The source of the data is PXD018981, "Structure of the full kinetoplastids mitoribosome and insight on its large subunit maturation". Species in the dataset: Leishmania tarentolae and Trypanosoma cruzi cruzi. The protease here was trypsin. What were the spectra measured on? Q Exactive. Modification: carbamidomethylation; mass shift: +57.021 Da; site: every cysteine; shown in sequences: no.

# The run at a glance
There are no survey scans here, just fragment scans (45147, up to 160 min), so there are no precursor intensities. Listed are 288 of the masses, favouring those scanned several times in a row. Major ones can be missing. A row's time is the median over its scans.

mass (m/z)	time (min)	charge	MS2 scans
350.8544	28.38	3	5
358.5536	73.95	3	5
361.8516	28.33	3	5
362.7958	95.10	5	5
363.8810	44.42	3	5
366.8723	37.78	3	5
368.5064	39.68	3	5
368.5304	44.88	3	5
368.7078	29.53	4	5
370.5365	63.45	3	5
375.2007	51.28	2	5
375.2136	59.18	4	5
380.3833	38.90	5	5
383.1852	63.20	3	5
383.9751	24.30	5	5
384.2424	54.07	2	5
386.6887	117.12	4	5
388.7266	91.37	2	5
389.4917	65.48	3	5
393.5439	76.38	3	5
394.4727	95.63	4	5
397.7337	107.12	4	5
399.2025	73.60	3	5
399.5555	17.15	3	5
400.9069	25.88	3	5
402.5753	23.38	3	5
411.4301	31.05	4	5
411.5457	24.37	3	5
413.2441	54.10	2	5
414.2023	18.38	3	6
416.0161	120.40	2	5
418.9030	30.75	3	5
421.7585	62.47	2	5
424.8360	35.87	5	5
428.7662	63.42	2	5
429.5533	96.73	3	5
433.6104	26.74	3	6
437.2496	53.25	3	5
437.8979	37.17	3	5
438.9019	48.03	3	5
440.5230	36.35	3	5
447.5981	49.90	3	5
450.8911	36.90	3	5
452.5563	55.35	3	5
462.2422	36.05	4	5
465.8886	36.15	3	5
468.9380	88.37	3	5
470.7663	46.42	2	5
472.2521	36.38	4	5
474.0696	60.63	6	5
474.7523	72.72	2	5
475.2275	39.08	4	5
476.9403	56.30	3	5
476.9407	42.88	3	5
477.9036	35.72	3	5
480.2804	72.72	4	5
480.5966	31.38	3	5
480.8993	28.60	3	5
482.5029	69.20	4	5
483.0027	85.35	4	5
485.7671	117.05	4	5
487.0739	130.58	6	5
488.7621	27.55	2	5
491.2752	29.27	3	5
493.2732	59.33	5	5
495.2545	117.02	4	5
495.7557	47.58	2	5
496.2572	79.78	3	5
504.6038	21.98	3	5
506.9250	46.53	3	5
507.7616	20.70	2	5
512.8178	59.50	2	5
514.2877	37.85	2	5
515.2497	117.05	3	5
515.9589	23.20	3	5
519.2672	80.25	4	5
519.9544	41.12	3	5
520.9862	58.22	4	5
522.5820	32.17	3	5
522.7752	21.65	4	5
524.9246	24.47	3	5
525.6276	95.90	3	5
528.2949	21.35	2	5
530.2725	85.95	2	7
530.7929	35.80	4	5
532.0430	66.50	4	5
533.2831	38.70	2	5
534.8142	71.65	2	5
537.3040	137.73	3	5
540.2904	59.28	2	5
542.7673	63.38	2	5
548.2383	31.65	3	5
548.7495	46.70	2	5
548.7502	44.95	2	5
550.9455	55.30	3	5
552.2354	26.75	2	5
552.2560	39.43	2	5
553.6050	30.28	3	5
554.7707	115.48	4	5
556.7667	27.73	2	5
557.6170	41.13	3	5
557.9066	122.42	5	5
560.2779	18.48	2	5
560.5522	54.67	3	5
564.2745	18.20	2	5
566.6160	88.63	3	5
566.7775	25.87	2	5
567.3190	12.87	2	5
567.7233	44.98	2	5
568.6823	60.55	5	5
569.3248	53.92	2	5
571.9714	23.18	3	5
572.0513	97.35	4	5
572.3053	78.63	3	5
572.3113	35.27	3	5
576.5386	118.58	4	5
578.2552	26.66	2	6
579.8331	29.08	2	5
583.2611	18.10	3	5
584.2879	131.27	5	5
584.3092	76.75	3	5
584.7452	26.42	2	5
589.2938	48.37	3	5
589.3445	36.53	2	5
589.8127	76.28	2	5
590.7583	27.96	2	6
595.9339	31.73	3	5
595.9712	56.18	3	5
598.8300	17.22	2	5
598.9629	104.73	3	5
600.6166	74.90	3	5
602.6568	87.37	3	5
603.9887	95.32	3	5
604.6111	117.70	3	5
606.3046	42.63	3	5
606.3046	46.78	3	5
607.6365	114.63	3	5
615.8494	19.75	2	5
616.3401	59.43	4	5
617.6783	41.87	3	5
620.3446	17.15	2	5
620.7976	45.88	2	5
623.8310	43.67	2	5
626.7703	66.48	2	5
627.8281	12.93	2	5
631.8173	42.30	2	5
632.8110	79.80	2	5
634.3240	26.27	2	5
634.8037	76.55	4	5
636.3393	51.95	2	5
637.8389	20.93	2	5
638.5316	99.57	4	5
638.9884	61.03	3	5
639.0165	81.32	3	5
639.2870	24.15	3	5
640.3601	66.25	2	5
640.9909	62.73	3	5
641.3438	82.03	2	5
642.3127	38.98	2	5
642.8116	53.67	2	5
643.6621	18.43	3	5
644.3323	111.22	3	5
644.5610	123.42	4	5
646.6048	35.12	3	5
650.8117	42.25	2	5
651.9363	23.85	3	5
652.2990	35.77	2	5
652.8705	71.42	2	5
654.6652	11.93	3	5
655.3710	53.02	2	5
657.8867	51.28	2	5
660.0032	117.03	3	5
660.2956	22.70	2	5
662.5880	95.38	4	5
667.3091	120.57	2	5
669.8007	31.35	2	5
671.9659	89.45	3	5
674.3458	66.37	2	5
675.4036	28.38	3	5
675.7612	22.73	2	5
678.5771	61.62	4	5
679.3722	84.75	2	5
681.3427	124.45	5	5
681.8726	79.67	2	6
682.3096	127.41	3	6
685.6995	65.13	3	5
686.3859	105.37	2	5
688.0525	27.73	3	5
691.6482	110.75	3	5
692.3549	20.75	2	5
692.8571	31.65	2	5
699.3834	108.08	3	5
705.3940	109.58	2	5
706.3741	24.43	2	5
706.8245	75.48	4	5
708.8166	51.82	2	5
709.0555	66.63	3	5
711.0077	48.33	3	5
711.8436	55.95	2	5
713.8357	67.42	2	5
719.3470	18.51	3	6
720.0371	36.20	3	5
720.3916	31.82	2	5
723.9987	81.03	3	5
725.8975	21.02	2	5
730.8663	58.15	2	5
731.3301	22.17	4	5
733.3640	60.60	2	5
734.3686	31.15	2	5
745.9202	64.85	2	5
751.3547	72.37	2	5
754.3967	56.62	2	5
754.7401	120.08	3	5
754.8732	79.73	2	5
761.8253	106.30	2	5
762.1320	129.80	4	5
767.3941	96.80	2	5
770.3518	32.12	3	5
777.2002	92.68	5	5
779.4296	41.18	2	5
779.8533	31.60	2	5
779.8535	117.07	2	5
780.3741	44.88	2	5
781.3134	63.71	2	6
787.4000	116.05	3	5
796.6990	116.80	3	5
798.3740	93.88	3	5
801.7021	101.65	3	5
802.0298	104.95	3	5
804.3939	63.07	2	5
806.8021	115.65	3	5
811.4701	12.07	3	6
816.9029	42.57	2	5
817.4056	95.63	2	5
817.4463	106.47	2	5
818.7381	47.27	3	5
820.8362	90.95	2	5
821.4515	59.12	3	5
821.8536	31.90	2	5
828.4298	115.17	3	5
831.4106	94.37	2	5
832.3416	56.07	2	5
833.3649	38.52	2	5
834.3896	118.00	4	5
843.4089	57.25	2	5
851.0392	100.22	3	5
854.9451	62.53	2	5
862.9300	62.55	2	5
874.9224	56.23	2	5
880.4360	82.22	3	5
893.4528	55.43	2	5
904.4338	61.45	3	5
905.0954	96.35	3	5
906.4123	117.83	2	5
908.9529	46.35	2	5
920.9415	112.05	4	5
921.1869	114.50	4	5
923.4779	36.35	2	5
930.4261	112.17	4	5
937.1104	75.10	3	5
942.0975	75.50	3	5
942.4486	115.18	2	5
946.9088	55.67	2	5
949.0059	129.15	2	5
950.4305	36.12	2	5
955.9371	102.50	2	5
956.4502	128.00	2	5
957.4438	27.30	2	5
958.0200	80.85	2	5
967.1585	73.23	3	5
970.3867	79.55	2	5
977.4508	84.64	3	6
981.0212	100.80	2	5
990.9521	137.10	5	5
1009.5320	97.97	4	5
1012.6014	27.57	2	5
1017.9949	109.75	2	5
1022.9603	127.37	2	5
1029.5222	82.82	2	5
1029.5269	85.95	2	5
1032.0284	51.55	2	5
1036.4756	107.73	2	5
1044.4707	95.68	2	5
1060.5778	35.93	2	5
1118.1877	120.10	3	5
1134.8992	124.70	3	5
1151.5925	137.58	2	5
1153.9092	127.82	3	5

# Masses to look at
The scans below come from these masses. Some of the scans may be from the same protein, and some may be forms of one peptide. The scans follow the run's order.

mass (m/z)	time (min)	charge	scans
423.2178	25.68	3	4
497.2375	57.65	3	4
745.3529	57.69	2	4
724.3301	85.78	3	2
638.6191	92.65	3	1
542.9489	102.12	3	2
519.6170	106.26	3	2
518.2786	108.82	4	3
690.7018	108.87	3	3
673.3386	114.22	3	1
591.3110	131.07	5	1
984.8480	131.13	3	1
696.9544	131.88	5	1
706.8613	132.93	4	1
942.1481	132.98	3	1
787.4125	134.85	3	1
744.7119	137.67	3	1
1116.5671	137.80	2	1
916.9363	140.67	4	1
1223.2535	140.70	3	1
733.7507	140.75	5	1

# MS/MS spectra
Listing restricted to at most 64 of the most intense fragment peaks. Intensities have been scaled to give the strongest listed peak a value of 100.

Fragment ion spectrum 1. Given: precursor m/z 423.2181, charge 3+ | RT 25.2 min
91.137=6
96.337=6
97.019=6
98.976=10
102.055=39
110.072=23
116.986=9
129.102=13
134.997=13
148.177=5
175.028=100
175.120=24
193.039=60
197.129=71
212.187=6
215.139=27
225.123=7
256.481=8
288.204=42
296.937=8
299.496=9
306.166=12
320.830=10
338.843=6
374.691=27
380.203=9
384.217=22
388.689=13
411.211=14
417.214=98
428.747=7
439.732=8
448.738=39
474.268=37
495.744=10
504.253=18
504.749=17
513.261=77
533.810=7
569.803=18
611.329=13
Rank 1: ELEERHGEIR (prob. 0.99)
Source protein: Uncharacterized protein (C3747_58g16, A0A2V2WSF1, Trypanosoma cruzi)
Peak labels: 102.055: a1, 110.072: immonium H, 175.120: y1, 215.139: a2, 225.123: b2-H2O, 288.204: y2, 299.496: y7+++, 306.166: y5++, 380.203: y9+++, 384.217: y6++, 388.689: b6-H2O++, 417.214: parent-H2O+++, 439.732: y7-H2O++, 448.738: y7++, 474.268: y4, 504.253: y8-H2O++, 504.749: y8-NH3++, 513.261: y8++, 569.803: y9++, 611.329: y5

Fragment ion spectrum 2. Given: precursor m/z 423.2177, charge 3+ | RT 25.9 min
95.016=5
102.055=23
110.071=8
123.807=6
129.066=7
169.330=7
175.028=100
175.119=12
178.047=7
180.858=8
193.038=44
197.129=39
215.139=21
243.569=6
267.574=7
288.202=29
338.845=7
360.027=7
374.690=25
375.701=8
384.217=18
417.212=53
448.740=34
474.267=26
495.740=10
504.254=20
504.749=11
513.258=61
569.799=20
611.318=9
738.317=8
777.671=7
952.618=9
The same precursor as scan 1. Recurring here: scan 1's y1, y2, y4, y5, y6++, y7++, y8++ and y9++.
Rank 1: ELEERHGEIR (prob. 0.99)
Source protein: Uncharacterized protein (C3747_58g16, A0A2V2WSF1, Trypanosoma cruzi)
Peak labels: 102.055: a1, 110.071: immonium H, 175.119: y1, 215.139: a2, 288.202: y2, 375.701: y6-NH3++, 384.217: y6++, 417.212: parent-H2O+++, 448.740: y7++, 474.267: y4, 504.254: y8-H2O++, 504.749: y8-NH3++, 513.258: y8++, 569.799: y9++, 611.318: y5

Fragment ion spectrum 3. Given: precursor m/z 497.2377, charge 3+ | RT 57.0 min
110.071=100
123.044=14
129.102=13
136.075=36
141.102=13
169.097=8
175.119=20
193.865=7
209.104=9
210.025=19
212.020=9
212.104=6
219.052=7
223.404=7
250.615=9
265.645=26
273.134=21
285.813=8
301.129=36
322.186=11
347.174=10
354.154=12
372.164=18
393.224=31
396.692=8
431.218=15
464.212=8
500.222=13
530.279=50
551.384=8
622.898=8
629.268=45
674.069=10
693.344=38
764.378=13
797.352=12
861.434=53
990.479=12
Rank 1: HYAQEPAYHAFR (prob. 0.99)
Source protein: Uncharacterized protein (C3747_58g16, A0A2V2WSF1, Trypanosoma cruzi)
Peak labels: 110.071: immonium H, 136.075: immonium Y, 141.102: internal-PA-CO, 169.097: internal-PA, 175.119: y1, 209.104: internal-HA, 250.615: b4++, 265.645: y4++, 273.134: a2, 301.129: b2, 322.186: y2, 347.174: y5++, 354.154: b3-H2O, 372.164: b3, 393.224: y3, 431.218: y7++, 500.222: b4, 530.279: y4, 629.268: b5, 693.344: y5, 764.378: y6, 797.352: b7, 861.434: y7, 990.479: y8

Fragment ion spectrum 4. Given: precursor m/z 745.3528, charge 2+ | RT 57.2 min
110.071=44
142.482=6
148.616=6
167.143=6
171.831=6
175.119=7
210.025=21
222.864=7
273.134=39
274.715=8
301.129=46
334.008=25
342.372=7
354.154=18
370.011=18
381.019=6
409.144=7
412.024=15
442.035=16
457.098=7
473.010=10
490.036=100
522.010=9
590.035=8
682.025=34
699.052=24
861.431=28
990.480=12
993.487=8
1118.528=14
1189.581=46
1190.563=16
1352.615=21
The same neutral mass as scan 3, at another charge and at about the same time. Shared peaks include that scan's b2, y1, y7 and y8.
Rank 1: HYAQEPAYHAFR (prob. 0.99)
Source protein: Uncharacterized protein (C3747_58g16, A0A2V2WSF1, Trypanosoma cruzi)
Peak labels: 110.071: immonium H, 175.119: y1, 273.134: a2, 301.129: b2, 354.154: b3-H2O, 861.431: y7, 990.480: y8, 1118.528: y9, 1189.581: y10, 1352.615: y11

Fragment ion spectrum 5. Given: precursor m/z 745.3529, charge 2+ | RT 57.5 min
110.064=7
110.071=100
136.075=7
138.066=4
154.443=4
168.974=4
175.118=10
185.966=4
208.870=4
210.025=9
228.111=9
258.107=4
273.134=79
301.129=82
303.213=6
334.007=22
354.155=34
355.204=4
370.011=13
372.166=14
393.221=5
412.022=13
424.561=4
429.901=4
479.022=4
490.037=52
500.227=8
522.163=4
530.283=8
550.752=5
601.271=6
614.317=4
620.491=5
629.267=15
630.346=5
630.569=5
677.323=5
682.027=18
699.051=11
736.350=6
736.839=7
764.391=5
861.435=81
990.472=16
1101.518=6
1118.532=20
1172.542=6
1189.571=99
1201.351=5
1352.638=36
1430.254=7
Same neutral mass as scan 3, in a different charge state and at about the same time. The peaks in common include that scan's b3, b4, b5, y1, y3, y4, y7 and y8.
Rank 1: HYAQEPAYHAFR (prob. 0.99)
Source protein: Uncharacterized protein (C3747_58g16, A0A2V2WSF1, Trypanosoma cruzi)
Peak labels: 110.071: immonium H, 136.075: immonium Y, 175.118: y1, 258.107: internal-QE, 273.134: a2, 301.129: b2, 354.155: b3-H2O, 372.166: b3, 393.221: y3, 500.227: b4, 530.283: y4, 601.271: a5, 629.267: b5, 736.350: parent-H2O++, 736.839: parent-NH3++, 861.435: y7, 990.472: y8, 1101.518: y9-NH3, 1118.532: y9, 1172.542: y10-NH3, 1189.571: y10, 1352.638: y11

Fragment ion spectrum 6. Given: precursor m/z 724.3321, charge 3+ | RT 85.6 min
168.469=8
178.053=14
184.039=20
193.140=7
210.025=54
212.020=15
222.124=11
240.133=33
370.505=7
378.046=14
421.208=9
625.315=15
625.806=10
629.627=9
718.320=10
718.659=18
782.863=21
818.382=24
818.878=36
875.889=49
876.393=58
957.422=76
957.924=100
Rank 1: EKYDADAEFREQQWAER (prob. 0.90)
Source protein: Uncharacterized protein (C3747_58g16, A0A2V2WSF1, Trypanosoma cruzi)
Peak labels: 240.133: b2-H2O, 421.208: b3, 625.315: y9++, 718.320: parent-H2O+++, 718.659: parent-NH3+++, 782.863: y12++, 818.382: y13++, 818.878: y13++ isotope, 875.889: y14++, 876.393: y14++ isotope, 957.422: y15++, 957.924: y15++ isotope

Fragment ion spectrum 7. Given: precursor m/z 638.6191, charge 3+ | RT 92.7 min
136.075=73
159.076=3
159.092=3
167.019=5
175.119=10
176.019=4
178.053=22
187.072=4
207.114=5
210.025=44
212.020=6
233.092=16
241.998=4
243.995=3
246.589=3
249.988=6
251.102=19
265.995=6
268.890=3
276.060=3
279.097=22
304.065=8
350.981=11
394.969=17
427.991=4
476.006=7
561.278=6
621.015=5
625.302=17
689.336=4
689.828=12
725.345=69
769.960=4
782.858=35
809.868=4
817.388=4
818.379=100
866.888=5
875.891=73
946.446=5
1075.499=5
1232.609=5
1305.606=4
Against scan 6, this peptide measures about 257.14 Da lighter. The peaks in common include that scan's y9++, y12++, y13++ and y14++.
Rank 1: YDADAEFREQQWAER (prob. 0.99)
Source protein: Uncharacterized protein (C3747_58g16, A0A2V2WSF1, Trypanosoma cruzi)
Peak labels: 136.075: immonium Y, 159.076: internal-DA-CO, 159.092: immonium W, 175.119: y1, 187.072: internal-DA, 251.102: a2, 279.097: b2, 561.278: y4, 625.302: y9++, 689.336: y5, 689.828: y10++, 725.345: y11++, 782.858: y12++, 809.868: y13-NH3++, 817.388: y6, 818.379: y13++, 866.888: y14-H2O++, 875.891: y14++, 946.446: y7

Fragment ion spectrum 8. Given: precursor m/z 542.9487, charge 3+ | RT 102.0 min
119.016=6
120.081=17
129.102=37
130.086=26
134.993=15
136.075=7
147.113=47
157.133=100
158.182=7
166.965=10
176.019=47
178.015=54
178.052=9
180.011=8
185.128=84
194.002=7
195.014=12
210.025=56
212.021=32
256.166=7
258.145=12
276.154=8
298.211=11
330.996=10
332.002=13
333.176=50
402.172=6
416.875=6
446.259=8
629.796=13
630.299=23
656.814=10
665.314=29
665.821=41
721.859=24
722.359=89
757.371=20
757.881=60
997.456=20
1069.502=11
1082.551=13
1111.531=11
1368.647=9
Rank 1: IALAFDRYCAIGEK (prob. 0.99)
Source protein: Uncharacterized protein (C3747_58g16, A0A2V2WSF1, Trypanosoma cruzi)
Peak labels: 120.081: immonium F, 129.102: y1-H2O, 130.086: y1-NH3, 136.075: immonium Y, 147.113: y1, 157.133: a2, 185.128: b2, 256.166: internal-ALA, 258.145: y2-H2O, 276.154: y2, 298.211: b3, 333.176: y3, 446.259: y4, 629.796: y10++, 665.314: y11++, 665.821: y11++ isotope, 721.859: y12++, 757.371: y13++

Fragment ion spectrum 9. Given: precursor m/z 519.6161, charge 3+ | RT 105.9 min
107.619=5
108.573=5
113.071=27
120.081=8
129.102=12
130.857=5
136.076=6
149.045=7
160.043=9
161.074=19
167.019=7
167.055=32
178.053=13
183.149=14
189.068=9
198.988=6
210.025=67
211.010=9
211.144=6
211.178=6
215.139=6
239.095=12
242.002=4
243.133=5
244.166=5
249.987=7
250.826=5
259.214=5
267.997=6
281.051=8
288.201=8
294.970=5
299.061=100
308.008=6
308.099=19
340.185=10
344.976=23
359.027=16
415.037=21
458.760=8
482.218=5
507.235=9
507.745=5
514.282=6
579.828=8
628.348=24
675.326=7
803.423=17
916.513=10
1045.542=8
Rank 1: GMLPLEIKEEELR (prob. 0.99)
Source protein: Uncharacterized protein (C3747_58g16, A0A2V2WSF1, Trypanosoma cruzi)
Peak labels: 161.074: a2, 189.068: b2, 288.201: y2, 458.760: y7++, 514.282: y8-H2O++, 579.828: y9++, 628.348: y10++, 675.326: y5, 803.423: y6, 916.513: y7, 1045.542: y8

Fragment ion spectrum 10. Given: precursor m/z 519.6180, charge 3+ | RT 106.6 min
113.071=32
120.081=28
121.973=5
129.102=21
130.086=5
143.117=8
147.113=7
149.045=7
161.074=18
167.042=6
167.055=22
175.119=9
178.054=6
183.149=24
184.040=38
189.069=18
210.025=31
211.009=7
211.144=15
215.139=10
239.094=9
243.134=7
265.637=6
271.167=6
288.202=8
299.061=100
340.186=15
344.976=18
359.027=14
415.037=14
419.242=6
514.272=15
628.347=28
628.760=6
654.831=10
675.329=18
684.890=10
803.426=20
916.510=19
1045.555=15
Same precursor as scan 9. Shared peaks include scan 9's b2, y2, y5, y6, y7, y8 and y10++.
Rank 1: GMLPLEIKEEELR (prob. 0.99)
Source protein: Uncharacterized protein (C3747_58g16, A0A2V2WSF1, Trypanosoma cruzi)
Peak labels: 161.074: a2, 175.119: y1, 189.069: b2, 288.202: y2, 340.186: internal-PLE, 514.272: y8-H2O++, 628.347: y10++, 675.329: y5, 684.890: y11++, 803.426: y6, 916.510: y7, 1045.555: y8

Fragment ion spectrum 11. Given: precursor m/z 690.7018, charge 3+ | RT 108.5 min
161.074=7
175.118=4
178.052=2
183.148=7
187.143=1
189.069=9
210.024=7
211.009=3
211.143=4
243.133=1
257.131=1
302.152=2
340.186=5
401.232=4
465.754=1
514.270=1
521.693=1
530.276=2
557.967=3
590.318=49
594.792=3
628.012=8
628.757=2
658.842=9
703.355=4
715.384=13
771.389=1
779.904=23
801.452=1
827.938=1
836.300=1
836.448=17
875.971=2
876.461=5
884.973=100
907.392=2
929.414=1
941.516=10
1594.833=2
Against scan 10, this peptide measures about 513.25 Da heavier. The peaks in common include scan 10's b2 and y1. Moved by the same mass, divided by the ion's charge: scan 10's y2 to 801.452 (y6 here), y10++ to 884.973 (y14++ here), y11++ to 941.516 (y15++ here).
Rank 1: GMLPLEIKEEELREVER (prob. 0.99)
Source protein: Uncharacterized protein (C3747_58g16, A0A2V2WSF1, Trypanosoma cruzi)
Peak labels: 161.074: a2, 175.118: y1, 183.148: internal-LP-CO, 189.069: b2, 211.143: internal-LP, 243.133: internal-LE, 302.152: b3, 340.186: internal-PLE, 401.232: y6++, 465.754: y7++, 530.276: y8++, 590.318: y14+++, 594.792: y9++, 628.012: y15+++, 658.842: y10++, 715.384: y11++, 771.389: y12-NH3++, 779.904: y12++, 801.452: y6, 827.938: y13-NH3++, 836.448: y13++, 875.971: y14-H2O++, 876.461: y14-NH3++, 884.973: y14++, 941.516: y15++

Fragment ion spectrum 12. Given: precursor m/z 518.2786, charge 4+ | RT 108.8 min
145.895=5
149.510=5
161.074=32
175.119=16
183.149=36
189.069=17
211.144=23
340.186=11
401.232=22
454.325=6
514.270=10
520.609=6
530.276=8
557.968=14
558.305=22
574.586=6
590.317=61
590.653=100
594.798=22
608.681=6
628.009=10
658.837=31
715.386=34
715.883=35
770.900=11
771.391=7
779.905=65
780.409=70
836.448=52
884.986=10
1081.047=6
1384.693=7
The same neutral mass as scan 11, at another charge and at about the same time. The peaks in common include scan 11's y9++, y10++, y11++, y12++, y13++, y14++, y14+++ and y15+++.
Rank 1: GMLPLEIKEEELREVER (prob. 0.99)
Source protein: Uncharacterized protein (C3747_58g16, A0A2V2WSF1, Trypanosoma cruzi)
Peak labels: 161.074: a2, 175.119: y1, 183.149: internal-LP-CO, 189.069: b2, 211.144: internal-LP, 340.186: internal-PLE, 401.232: y6++, 530.276: y8++, 557.968: y13+++, 558.305: y13+++ isotope, 590.317: y14+++, 590.653: y14+++ isotope, 594.798: y9++, 628.009: y15+++, 658.837: y10++, 715.386: y11++, 715.883: y11++ isotope, 770.900: y12-H2O++, 771.391: y12-NH3++, 779.905: y12++, 780.409: y12++ isotope, 836.448: y13++, 884.986: y14++

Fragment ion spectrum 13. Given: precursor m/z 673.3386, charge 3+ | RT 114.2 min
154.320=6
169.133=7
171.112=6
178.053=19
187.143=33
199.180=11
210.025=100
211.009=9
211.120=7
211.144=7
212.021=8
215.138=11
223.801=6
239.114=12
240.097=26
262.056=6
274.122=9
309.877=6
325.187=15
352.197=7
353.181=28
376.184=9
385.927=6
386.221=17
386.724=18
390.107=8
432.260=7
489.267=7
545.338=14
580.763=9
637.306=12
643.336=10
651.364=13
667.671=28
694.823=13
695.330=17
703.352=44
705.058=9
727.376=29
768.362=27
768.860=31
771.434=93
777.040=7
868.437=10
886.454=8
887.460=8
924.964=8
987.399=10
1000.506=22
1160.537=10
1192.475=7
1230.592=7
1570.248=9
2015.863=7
Rank 1: QQLIFDLCNDPELREK (prob. 0.99)
Source protein: Uncharacterized protein (C3747_58g16, A0A2V2WSF1, Trypanosoma cruzi)
Peak labels: 239.114: b2-H2O, 240.097: b2-NH3, 274.122: internal-LC, 352.197: b3-H2O, 353.181: b3-NH3, 376.184: internal-IFD, 386.221: y6++, 390.107: internal-CND, 432.260: y3, 489.267: internal-LIFD, 545.338: y4, 580.763: y9++, 637.306: y10++, 667.671: parent-NH3+++, 694.823: y11++, 695.330: y11++ isotope, 727.376: b6-H2O, 768.362: y12++, 768.860: y12++ isotope, 771.434: y6, 868.437: y7-H2O, 886.454: y7, 887.460: y7 isotope, 1000.506: y8, 1160.537: y9

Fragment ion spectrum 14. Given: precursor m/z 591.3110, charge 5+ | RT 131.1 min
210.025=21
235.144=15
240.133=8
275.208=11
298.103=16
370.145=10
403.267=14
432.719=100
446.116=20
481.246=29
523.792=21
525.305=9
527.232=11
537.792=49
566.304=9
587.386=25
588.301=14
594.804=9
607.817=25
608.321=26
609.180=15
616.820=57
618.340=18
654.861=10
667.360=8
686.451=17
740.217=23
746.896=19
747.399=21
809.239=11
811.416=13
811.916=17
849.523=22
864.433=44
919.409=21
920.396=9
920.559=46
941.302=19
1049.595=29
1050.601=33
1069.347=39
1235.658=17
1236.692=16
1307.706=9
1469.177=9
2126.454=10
Rank 1: HGEIREAAPLTGVEGEAWEAYVALQKK (prob. 0.99)
Source protein: Uncharacterized protein (C3747_58g16, A0A2V2WSF1, Trypanosoma cruzi)
Peak labels: 240.133: internal-AAP, 275.208: y2, 403.267: y3, 432.719: b8++, 481.246: b9++, 525.305: y9++, 537.792: b10++, 587.386: y5, 588.301: b11++, 607.817: b12-H2O++, 608.321: b12-NH3++, 616.820: b12++, 618.340: y10++, 686.451: y6, 746.896: y13++, 747.399: y13++ isotope, 811.416: y14++, 811.916: y14++ isotope, 849.523: y7, 864.433: b8, 920.559: y8, 1049.595: y9, 1050.601: y9 isotope, 1235.658: y10

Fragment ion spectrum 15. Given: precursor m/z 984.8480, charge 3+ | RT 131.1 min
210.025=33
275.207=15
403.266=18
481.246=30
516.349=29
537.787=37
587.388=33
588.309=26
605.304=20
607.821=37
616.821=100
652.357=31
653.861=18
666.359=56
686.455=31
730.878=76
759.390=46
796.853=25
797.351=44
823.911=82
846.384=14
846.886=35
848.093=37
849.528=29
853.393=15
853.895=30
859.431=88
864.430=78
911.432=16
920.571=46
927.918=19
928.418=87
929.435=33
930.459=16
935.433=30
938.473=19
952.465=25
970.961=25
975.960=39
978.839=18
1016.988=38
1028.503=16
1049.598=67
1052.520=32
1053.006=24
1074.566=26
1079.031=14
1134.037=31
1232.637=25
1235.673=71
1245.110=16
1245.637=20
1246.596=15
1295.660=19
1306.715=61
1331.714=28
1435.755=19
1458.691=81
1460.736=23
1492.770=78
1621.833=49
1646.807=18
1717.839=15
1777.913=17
Same neutral mass as scan 14, in a different charge state and at about the same time. Shared peaks include scan 14's b12++, y2, y3, y5, y6, y7, y9 and y10.
Rank 1: HGEIREAAPLTGVEGEAWEAYVALQKK (prob. 0.99)
Source protein: Uncharacterized protein (C3747_58g16, A0A2V2WSF1, Trypanosoma cruzi)
Peak labels: 275.207: y2, 403.266: y3, 481.246: b9++, 516.349: y4, 537.787: b10++, 587.388: y5, 588.309: b11++, 607.821: b12-H2O++, 616.821: b12++, 653.861: y11++, 666.359: b13++, 686.455: y6, 730.878: b14++, 759.390: b15++, 823.911: b16++, 849.528: y7, 859.431: b17++, 864.430: b8, 952.465: b18++, 978.839: parent-H2O+++, 1016.988: b19++, 1049.598: y9, 1052.520: b20++, 1074.566: b10, 1134.037: b21++, 1232.637: b12, 1235.673: y10, 1306.715: y11, 1331.714: b13, 1435.755: y12, 1460.736: b14, 1492.770: y13, 1621.833: y14, 1646.807: b16, 1717.839: b17, 1777.913: y16

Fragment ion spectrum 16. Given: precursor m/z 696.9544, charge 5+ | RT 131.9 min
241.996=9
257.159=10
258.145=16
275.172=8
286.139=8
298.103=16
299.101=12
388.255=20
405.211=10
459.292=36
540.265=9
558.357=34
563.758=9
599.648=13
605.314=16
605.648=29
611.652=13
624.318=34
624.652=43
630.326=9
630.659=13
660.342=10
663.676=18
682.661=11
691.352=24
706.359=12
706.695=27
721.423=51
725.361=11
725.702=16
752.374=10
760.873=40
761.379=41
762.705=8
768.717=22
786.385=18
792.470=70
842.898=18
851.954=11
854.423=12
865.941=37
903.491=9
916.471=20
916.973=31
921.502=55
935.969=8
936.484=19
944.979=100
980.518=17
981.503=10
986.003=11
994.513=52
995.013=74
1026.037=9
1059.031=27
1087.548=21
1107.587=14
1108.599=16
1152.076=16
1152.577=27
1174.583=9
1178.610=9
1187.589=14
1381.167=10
Rank 1: ELEERHGEIREAAPLTGVEGEAWEAYVALQK (prob. 0.99)
Source protein: Uncharacterized protein (C3747_58g16, A0A2V2WSF1, Trypanosoma cruzi)
Peak labels: 257.159: y2-H2O, 258.145: y2-NH3, 275.172: y2, 286.139: internal-GVE, 388.255: y3, 405.211: internal-AYVA, 459.292: y4, 558.357: y5, 630.326: b17+++, 630.659: b17+++ isotope, 706.359: b19+++, 706.695: b19+++ isotope, 721.423: y6, 725.361: b12++, 752.374: b13-NH3++, 760.873: b13++, 761.379: b13++ isotope, 792.470: y7, 865.941: b15++, 903.491: y8-H2O, 916.471: b16++, 916.973: b16++ isotope, 921.502: y8, 935.969: b17-H2O++, 936.484: b17-NH3++, 944.979: b17++, 986.003: b18-NH3++, 994.513: b18++, 995.013: b18++ isotope, 1059.031: b19++, 1087.548: b20++, 1107.587: y9, 1108.599: y9 isotope, 1152.076: b21++, 1152.577: b21++ isotope, 1178.610: y10, 1187.589: b22++

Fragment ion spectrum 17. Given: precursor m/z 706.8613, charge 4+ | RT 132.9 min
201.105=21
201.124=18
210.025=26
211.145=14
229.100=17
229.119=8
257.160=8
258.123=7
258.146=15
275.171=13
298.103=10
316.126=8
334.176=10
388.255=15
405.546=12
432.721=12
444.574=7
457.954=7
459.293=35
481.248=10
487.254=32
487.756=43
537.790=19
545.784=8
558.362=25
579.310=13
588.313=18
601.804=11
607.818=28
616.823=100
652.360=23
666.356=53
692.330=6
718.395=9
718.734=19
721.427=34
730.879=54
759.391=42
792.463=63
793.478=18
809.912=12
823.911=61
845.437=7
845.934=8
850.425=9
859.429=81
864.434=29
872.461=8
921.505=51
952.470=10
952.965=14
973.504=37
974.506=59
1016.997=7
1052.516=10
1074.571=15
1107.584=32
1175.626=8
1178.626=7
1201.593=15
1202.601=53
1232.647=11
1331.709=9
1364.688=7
Against scan 14, the neutral mass is about 128.10 Da lighter. The peaks in common include that scan's b8, b8++, b9++, b10++, b11++ and b12++. Shifted by that mass: scan 14's y3 to 275.171 (y2 here), y5 to 459.293 (y4 here), y6 to 558.362 (y5 here), y7 to 721.427 (y6 here), y8 to 792.463 (y7 here).
Rank 1: HGEIREAAPLTGVEGEAWEAYVALQK (prob. 0.99)
Source protein: Uncharacterized protein (C3747_58g16, A0A2V2WSF1, Trypanosoma cruzi)
Peak labels: 201.124: internal-VE-CO, 211.145: internal-PL, 229.119: internal-VE, 257.160: y2-H2O, 258.123: internal-AW, 258.146: y2-NH3, 275.171: y2, 334.176: internal-AYV, 388.255: y3, 432.721: b8++, 444.574: b13+++, 459.293: y4, 481.248: b9++, 537.790: b10++, 545.784: y9-NH3++, 558.362: y5, 579.310: b11-H2O++, 588.313: b11++, 607.818: b12-H2O++, 616.823: b12++, 666.356: b13++, 721.427: y6, 730.879: b14++, 759.391: b15++, 792.463: y7, 823.911: b16++, 850.425: b17-H2O++, 859.429: b17++, 864.434: b8, 921.505: y8, 952.470: b18++, 952.965: b18++ isotope, 1016.997: b19++, 1052.516: b20++, 1074.571: b10, 1107.584: y9, 1175.626: b11, 1178.626: y10, 1232.647: b12, 1331.709: b13, 1364.688: y12

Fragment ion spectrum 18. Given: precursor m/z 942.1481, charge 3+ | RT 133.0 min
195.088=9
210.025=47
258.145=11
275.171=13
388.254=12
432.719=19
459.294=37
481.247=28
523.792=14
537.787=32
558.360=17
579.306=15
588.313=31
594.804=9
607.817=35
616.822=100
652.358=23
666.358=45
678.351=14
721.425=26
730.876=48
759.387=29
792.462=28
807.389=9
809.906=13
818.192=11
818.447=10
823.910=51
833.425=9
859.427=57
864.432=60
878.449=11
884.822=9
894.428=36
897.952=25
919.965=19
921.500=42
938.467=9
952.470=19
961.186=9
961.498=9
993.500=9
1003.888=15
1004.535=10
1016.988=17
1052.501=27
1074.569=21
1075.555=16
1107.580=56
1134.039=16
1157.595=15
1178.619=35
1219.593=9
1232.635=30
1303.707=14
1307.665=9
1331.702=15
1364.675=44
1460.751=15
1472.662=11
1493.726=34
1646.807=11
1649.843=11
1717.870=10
The same neutral mass as scan 17, in a different charge state and at about the same time. Shared peaks include scan 17's y4, y5, y6, y7, y8, y9, y10 and y12.
Rank 1: HGEIREAAPLTGVEGEAWEAYVALQK (prob. 0.99)
Source protein: Uncharacterized protein (C3747_58g16, A0A2V2WSF1, Trypanosoma cruzi)
Peak labels: 195.088: b2, 258.145: y2-NH3, 275.171: y2, 388.254: y3, 432.719: b8++, 459.294: y4, 481.247: b9++, 537.787: b10++, 558.360: y5, 579.306: b11-H2O++, 588.313: b11++, 607.817: b12-H2O++, 616.822: b12++, 666.358: b13++, 721.425: y6, 730.876: b14++, 759.387: b15++, 792.462: y7, 823.910: b16++, 859.427: b17++, 864.432: b8, 921.500: y8, 952.470: b18++, 1016.988: b19++, 1052.501: b20++, 1074.569: b10, 1107.580: y9, 1134.039: b21++, 1157.595: b11-H2O, 1178.619: y10, 1232.635: b12, 1303.707: a13, 1307.665: y11, 1331.702: b13, 1364.675: y12, 1460.751: b14, 1493.726: y13, 1646.807: b16, 1717.870: b17

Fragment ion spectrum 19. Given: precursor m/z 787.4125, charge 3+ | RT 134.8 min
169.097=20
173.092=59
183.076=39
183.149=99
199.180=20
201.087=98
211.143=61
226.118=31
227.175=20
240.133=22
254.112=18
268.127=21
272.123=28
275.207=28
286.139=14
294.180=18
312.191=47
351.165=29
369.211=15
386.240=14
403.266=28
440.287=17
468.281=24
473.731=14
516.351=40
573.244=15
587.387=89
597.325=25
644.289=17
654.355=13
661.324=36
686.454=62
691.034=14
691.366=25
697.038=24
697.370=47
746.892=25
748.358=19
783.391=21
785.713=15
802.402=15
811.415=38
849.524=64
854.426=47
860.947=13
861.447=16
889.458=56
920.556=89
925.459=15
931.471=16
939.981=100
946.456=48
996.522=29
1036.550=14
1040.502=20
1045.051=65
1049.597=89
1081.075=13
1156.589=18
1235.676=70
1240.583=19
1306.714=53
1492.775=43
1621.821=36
Compared with scan 14, the neutral mass is about 592.30 Da lighter. The peaks in common include scan 14's y5, y6, y7, y8, y9, y10, y13++ and y14++. Moved by the same mass: scan 14's b8 to 272.123 (b3 here).
Rank 1: EAAPLTGVEGEAWEAYVALQKK (prob. 0.99)
Source protein: Uncharacterized protein (C3747_58g16, A0A2V2WSF1, Trypanosoma cruzi)
Peak labels: 169.097: internal-AP, 173.092: a2, 183.076: b2-H2O, 183.149: internal-PL-CO, 201.087: b2, 211.143: internal-PL, 240.133: internal-AAP, 254.112: b3-H2O, 268.127: internal-GVE-H2O, 272.123: b3, 275.207: y2, 286.139: internal-GVE, 294.180: internal-PLT-H2O, 312.191: internal-PLT, 351.165: b4-H2O, 369.211: internal-PLTG, 386.240: y3-NH3, 403.266: y3, 468.281: internal-PLTGV, 516.351: y4, 587.387: y5, 597.325: internal-PLTGVE, 686.454: y6, 697.038: y19+++, 697.370: y19+++ isotope, 746.892: y13++, 802.402: y14-H2O++, 811.415: y14++, 849.524: y7, 860.947: y15++, 861.447: y15++ isotope, 889.458: y16++, 920.556: y8, 925.459: b10, 931.471: y17-NH3++, 939.981: y17++, 996.522: y18++, 1045.051: y19++, 1049.597: y9, 1235.676: y10, 1306.714: y11, 1492.775: y13, 1621.821: y14

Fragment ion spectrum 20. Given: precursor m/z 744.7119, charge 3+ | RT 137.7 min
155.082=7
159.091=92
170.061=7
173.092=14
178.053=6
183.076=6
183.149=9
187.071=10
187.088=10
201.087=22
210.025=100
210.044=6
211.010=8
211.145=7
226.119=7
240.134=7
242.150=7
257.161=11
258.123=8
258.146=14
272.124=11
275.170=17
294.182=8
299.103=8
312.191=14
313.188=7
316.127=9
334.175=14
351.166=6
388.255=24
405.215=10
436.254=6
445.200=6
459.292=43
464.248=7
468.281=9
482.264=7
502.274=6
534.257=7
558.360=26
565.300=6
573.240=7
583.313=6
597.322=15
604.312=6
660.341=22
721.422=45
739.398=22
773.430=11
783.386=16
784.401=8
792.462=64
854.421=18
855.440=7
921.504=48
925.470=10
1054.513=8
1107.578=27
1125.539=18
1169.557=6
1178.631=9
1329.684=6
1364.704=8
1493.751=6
Compared with scan 19, the neutral mass is about 128.10 Da lighter. The peaks in common include that scan's b2, b3 and b10. Moved by the same mass: scan 19's y3 to 275.170 (y2 here), y4 to 388.255 (y3 here), y5 to 459.292 (y4 here), y6 to 558.360 (y5 here), y7 to 721.422 (y6 here).
Rank 1: EAAPLTGVEGEAWEAYVALQK (prob. 0.99)
Source protein: Uncharacterized protein (C3747_58g16, A0A2V2WSF1, Trypanosoma cruzi)
Peak labels: 159.091: immonium W, 173.092: a2, 183.076: b2-H2O, 183.149: internal-PL-CO, 187.071: internal-EG, 201.087: b2, 211.145: internal-PL, 240.134: internal-AAP, 242.150: internal-LQ, 257.161: y2-H2O, 258.123: internal-AW, 258.146: y2-NH3, 272.124: b3, 275.170: y2, 294.182: internal-PLT-H2O, 312.191: internal-PLT, 313.188: internal-ALQ, 316.127: internal-WE, 334.175: internal-AYV, 351.166: b4-H2O, 388.255: y3, 405.215: internal-AYVA, 459.292: y4, 464.248: b5-H2O, 468.281: internal-PLTGV, 482.264: b5, 558.360: y5, 565.300: b6-H2O, 583.313: b6, 597.322: internal-PLTGVE, 721.422: y6, 739.398: b8, 792.462: y7, 921.504: y8, 925.470: b10, 1054.513: b11, 1107.578: y9, 1125.539: b12, 1178.631: y10, 1364.704: y12

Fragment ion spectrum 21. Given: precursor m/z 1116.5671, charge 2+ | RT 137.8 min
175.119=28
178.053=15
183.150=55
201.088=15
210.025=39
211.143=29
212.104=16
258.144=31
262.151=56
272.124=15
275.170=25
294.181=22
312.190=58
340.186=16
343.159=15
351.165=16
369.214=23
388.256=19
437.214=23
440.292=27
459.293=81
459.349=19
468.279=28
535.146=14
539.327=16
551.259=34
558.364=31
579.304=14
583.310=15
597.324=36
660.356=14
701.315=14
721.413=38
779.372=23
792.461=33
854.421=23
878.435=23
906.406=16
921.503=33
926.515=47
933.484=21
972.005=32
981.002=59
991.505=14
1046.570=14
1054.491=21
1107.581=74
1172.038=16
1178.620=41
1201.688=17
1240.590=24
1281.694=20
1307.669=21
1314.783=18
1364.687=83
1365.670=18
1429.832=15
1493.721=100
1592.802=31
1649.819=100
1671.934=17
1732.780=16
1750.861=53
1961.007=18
The same neutral mass as scan 20, at another charge and at about the same time. Recurring here: that scan's y3, y4, y5, y7, y8, y9, y10 and y12.
Rank 1: EAAPLTGVEGEAWEAYVALQK (prob. 0.99)
Source protein: Uncharacterized protein (C3747_58g16, A0A2V2WSF1, Trypanosoma cruzi)
Peak labels: 183.150: internal-PL-CO, 201.088: b2, 211.143: internal-PL, 258.144: y2-NH3, 272.124: b3, 275.170: y2, 294.181: internal-PLT-H2O, 312.190: internal-PLT, 343.159: internal-GVEG, 351.165: b4-H2O, 369.214: internal-PLTG, 388.256: y3, 459.293: y4, 468.279: internal-PLTGV, 558.364: y5, 583.310: b6, 597.324: internal-PLTGVE, 792.461: y7, 921.503: y8, 972.005: y18-H2O++, 981.002: y18++, 1054.491: b11, 1107.581: y9, 1178.620: y10, 1307.669: y11, 1364.687: y12, 1493.721: y13, 1592.802: y14, 1649.819: y15, 1750.861: y16, 1961.007: y18

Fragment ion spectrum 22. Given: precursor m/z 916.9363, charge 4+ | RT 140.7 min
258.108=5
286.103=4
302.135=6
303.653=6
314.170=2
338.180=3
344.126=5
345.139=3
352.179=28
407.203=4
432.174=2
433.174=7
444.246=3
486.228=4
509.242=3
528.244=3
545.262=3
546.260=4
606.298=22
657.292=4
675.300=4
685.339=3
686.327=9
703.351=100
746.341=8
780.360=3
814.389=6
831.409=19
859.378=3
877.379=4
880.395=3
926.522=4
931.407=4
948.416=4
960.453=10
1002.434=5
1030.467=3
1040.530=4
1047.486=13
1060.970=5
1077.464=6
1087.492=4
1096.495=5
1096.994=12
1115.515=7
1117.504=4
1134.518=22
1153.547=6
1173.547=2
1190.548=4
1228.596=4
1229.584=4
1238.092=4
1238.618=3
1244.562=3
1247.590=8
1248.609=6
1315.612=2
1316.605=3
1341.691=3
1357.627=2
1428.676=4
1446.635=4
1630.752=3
Rank 1: MTEALEAMAELGMEQAREEALLLSSEQPPGNYR (prob. 0.99)
Source protein: Uncharacterized protein (C3747_58g16, A0A2V2WSF1, Trypanosoma cruzi)
Peak labels: 258.108: internal-EQ, 302.135: internal-TEA, 303.653: y5++, 314.170: internal-EAL, 338.180: y2, 344.126: b3-H2O, 345.139: internal-SEQ, 352.179: y6++, 432.174: internal-SSEQ, 433.174: b4, 486.228: internal-AREE, 509.242: y4, 528.244: b5-H2O, 546.260: b5, 606.298: y5, 657.292: b6-H2O, 675.300: b6, 686.327: y6-NH3, 703.351: y6, 746.341: b7, 814.389: y7-NH3, 831.409: y7, 877.379: b8, 948.416: b9, 960.453: y8, 1030.467: y9-NH3, 1047.486: y9, 1060.970: b19++, 1077.464: b10, 1096.495: b20++, 1096.994: b20++ isotope, 1134.518: y10, 1190.548: b11, 1229.584: y11-H2O, 1238.092: y22++, 1247.590: y11

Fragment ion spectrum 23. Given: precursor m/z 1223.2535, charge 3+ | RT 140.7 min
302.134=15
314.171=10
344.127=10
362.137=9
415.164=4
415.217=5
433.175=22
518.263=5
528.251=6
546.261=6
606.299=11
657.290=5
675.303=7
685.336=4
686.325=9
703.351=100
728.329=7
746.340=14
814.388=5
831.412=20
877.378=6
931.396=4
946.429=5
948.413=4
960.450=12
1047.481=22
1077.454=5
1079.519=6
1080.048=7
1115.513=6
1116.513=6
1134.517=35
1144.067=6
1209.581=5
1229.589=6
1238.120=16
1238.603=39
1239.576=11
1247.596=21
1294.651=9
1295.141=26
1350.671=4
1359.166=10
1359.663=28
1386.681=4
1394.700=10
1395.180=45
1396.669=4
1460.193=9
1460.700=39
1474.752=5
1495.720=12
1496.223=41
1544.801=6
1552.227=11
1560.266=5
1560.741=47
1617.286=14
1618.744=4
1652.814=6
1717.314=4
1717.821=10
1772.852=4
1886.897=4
Rank 1: MTEALEAMAELGMEQ(+0.98)AREEALLLSSEQPPGNYR isolated at M+2 (prob. 0.90)
Source protein: Uncharacterized protein (C3747_58g16, A0A2V2WSF1, Trypanosoma cruzi)
Peak labels: 302.134: internal-TEA, 314.171: internal-EAL, 344.127: b3-H2O, 362.137: b3, 415.164: b4-H2O, 415.217: internal-TEAL, 433.175: b4, 518.263: a5, 528.251: b5-H2O, 546.261: b5, 606.299: y5, 657.290: b6-H2O, 675.303: b6, 686.325: y6-NH3, 703.351: y6, 728.329: b7-H2O, 746.340: b7, 814.388: y7-NH3, 831.412: y7, 877.378: b8, 948.413: b9, 960.450: y8, 1047.481: y9, 1077.454: b10, 1080.048: y19++, 1116.513: y10-H2O, 1134.517: y10, 1229.589: y11-H2O, 1238.603: y22++, 1247.596: y11, 1295.141: y23++, 1350.671: y24-H2O++, 1359.663: y24++, 1386.681: y25-NH3++, 1395.180: y25++, 1460.700: y26++, 1496.223: y27++, 1544.801: y14, 1552.227: y28-NH3++, 1560.741: y28++, 1617.286: y29++, 1652.814: y30++, 1717.314: y31++, 1717.821: y31++ isotope

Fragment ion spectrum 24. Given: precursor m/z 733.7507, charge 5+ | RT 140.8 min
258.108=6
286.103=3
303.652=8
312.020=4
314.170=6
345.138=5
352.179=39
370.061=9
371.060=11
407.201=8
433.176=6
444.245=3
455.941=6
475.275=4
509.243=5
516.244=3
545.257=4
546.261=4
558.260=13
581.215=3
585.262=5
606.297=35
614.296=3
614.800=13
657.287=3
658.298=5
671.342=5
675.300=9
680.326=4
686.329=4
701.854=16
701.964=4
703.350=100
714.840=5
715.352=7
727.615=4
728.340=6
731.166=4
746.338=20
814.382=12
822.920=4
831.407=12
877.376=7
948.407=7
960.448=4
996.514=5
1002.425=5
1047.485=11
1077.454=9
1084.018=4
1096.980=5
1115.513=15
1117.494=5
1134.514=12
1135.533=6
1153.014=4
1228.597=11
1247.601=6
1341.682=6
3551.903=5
The same neutral mass as scan 22, at another charge and at about the same time. The peaks in common include that scan's y5++, y6, y6++, y7, y8, y9, y10 and y11.
Rank 1: MTEALEAMAELGMEQAREEALLLSSEQPPGNYR (prob. 0.99)
Source protein: Uncharacterized protein (C3747_58g16, A0A2V2WSF1, Trypanosoma cruzi)
Peak labels: 258.108: internal-EQ, 303.652: y5++, 314.170: internal-EAL, 345.138: internal-SEQ, 352.179: y6++, 433.176: b4, 509.243: y4, 546.261: b5, 606.297: y5, 657.287: b6-H2O, 675.300: b6, 686.329: y6-NH3, 703.350: y6, 746.338: b7, 814.382: y7-NH3, 831.407: y7, 877.376: b8, 948.407: b9, 960.448: y8, 1047.485: y9, 1077.454: b10, 1117.494: y10-NH3, 1134.514: y10, 1153.014: b21++, 1247.601: y11

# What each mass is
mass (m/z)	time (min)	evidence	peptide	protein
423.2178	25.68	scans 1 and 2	ELEERHGEIR	Uncharacterized protein (A0A2V2WSF1)
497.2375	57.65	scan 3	HYAQEPAYHAFR	Uncharacterized protein (A0A2V2WSF1)
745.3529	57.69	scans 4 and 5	HYAQEPAYHAFR	Uncharacterized protein (A0A2V2WSF1)
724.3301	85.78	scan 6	EKYDADAEFREQQWAER	Uncharacterized protein (A0A2V2WSF1)
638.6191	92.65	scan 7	YDADAEFREQQWAER	Uncharacterized protein (A0A2V2WSF1)
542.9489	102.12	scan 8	IALAFDRYCAIGEK	Uncharacterized protein (A0A2V2WSF1)
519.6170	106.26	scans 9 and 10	GMLPLEIKEEELR	Uncharacterized protein (A0A2V2WSF1)
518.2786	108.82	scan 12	GMLPLEIKEEELREVER	Uncharacterized protein (A0A2V2WSF1)
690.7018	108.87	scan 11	GMLPLEIKEEELREVER	Uncharacterized protein (A0A2V2WSF1)
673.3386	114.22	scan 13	QQLIFDLCNDPELREK	Uncharacterized protein (A0A2V2WSF1)
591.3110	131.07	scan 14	HGEIREAAPLTGVEGEAWEAYVALQKK	Uncharacterized protein (A0A2V2WSF1)
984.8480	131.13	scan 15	HGEIREAAPLTGVEGEAWEAYVALQKK	Uncharacterized protein (A0A2V2WSF1)
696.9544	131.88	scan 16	ELEERHGEIREAAPLTGVEGEAWEAYVALQK	Uncharacterized protein (A0A2V2WSF1)
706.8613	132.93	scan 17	HGEIREAAPLTGVEGEAWEAYVALQK	Uncharacterized protein (A0A2V2WSF1)
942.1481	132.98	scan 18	HGEIREAAPLTGVEGEAWEAYVALQK	Uncharacterized protein (A0A2V2WSF1)
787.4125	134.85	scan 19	EAAPLTGVEGEAWEAYVALQKK	Uncharacterized protein (A0A2V2WSF1)
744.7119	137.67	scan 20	EAAPLTGVEGEAWEAYVALQK	Uncharacterized protein (A0A2V2WSF1)
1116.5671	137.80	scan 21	EAAPLTGVEGEAWEAYVALQK	Uncharacterized protein (A0A2V2WSF1)
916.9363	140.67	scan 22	MTEALEAMAELGMEQAREEALLLSSEQPPGNYR	Uncharacterized protein (A0A2V2WSF1)
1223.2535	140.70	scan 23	MTEALEAMAELGMEQ(+0.98)AREEALLLSSEQPPGNYR isolated at M+2	Uncharacterized protein (A0A2V2WSF1)
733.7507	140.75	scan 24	MTEALEAMAELGMEQAREEALLLSSEQPPGNYR	Uncharacterized protein (A0A2V2WSF1)

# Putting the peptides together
- Scans 1, 2, 3, 4, 5, 6, 7, 8, 9, 10, 11, 12, 13, 14, 15, 16, 17, 18, 19, 20, 21, 22, 23 and 24: 14 peptides of Uncharacterized protein (C3747_58g16, A0A2V2WSF1, Trypanosoma cruzi). These scans cover residues 65-78, 91-123, 190-221 and 226-285 of its 287 residues.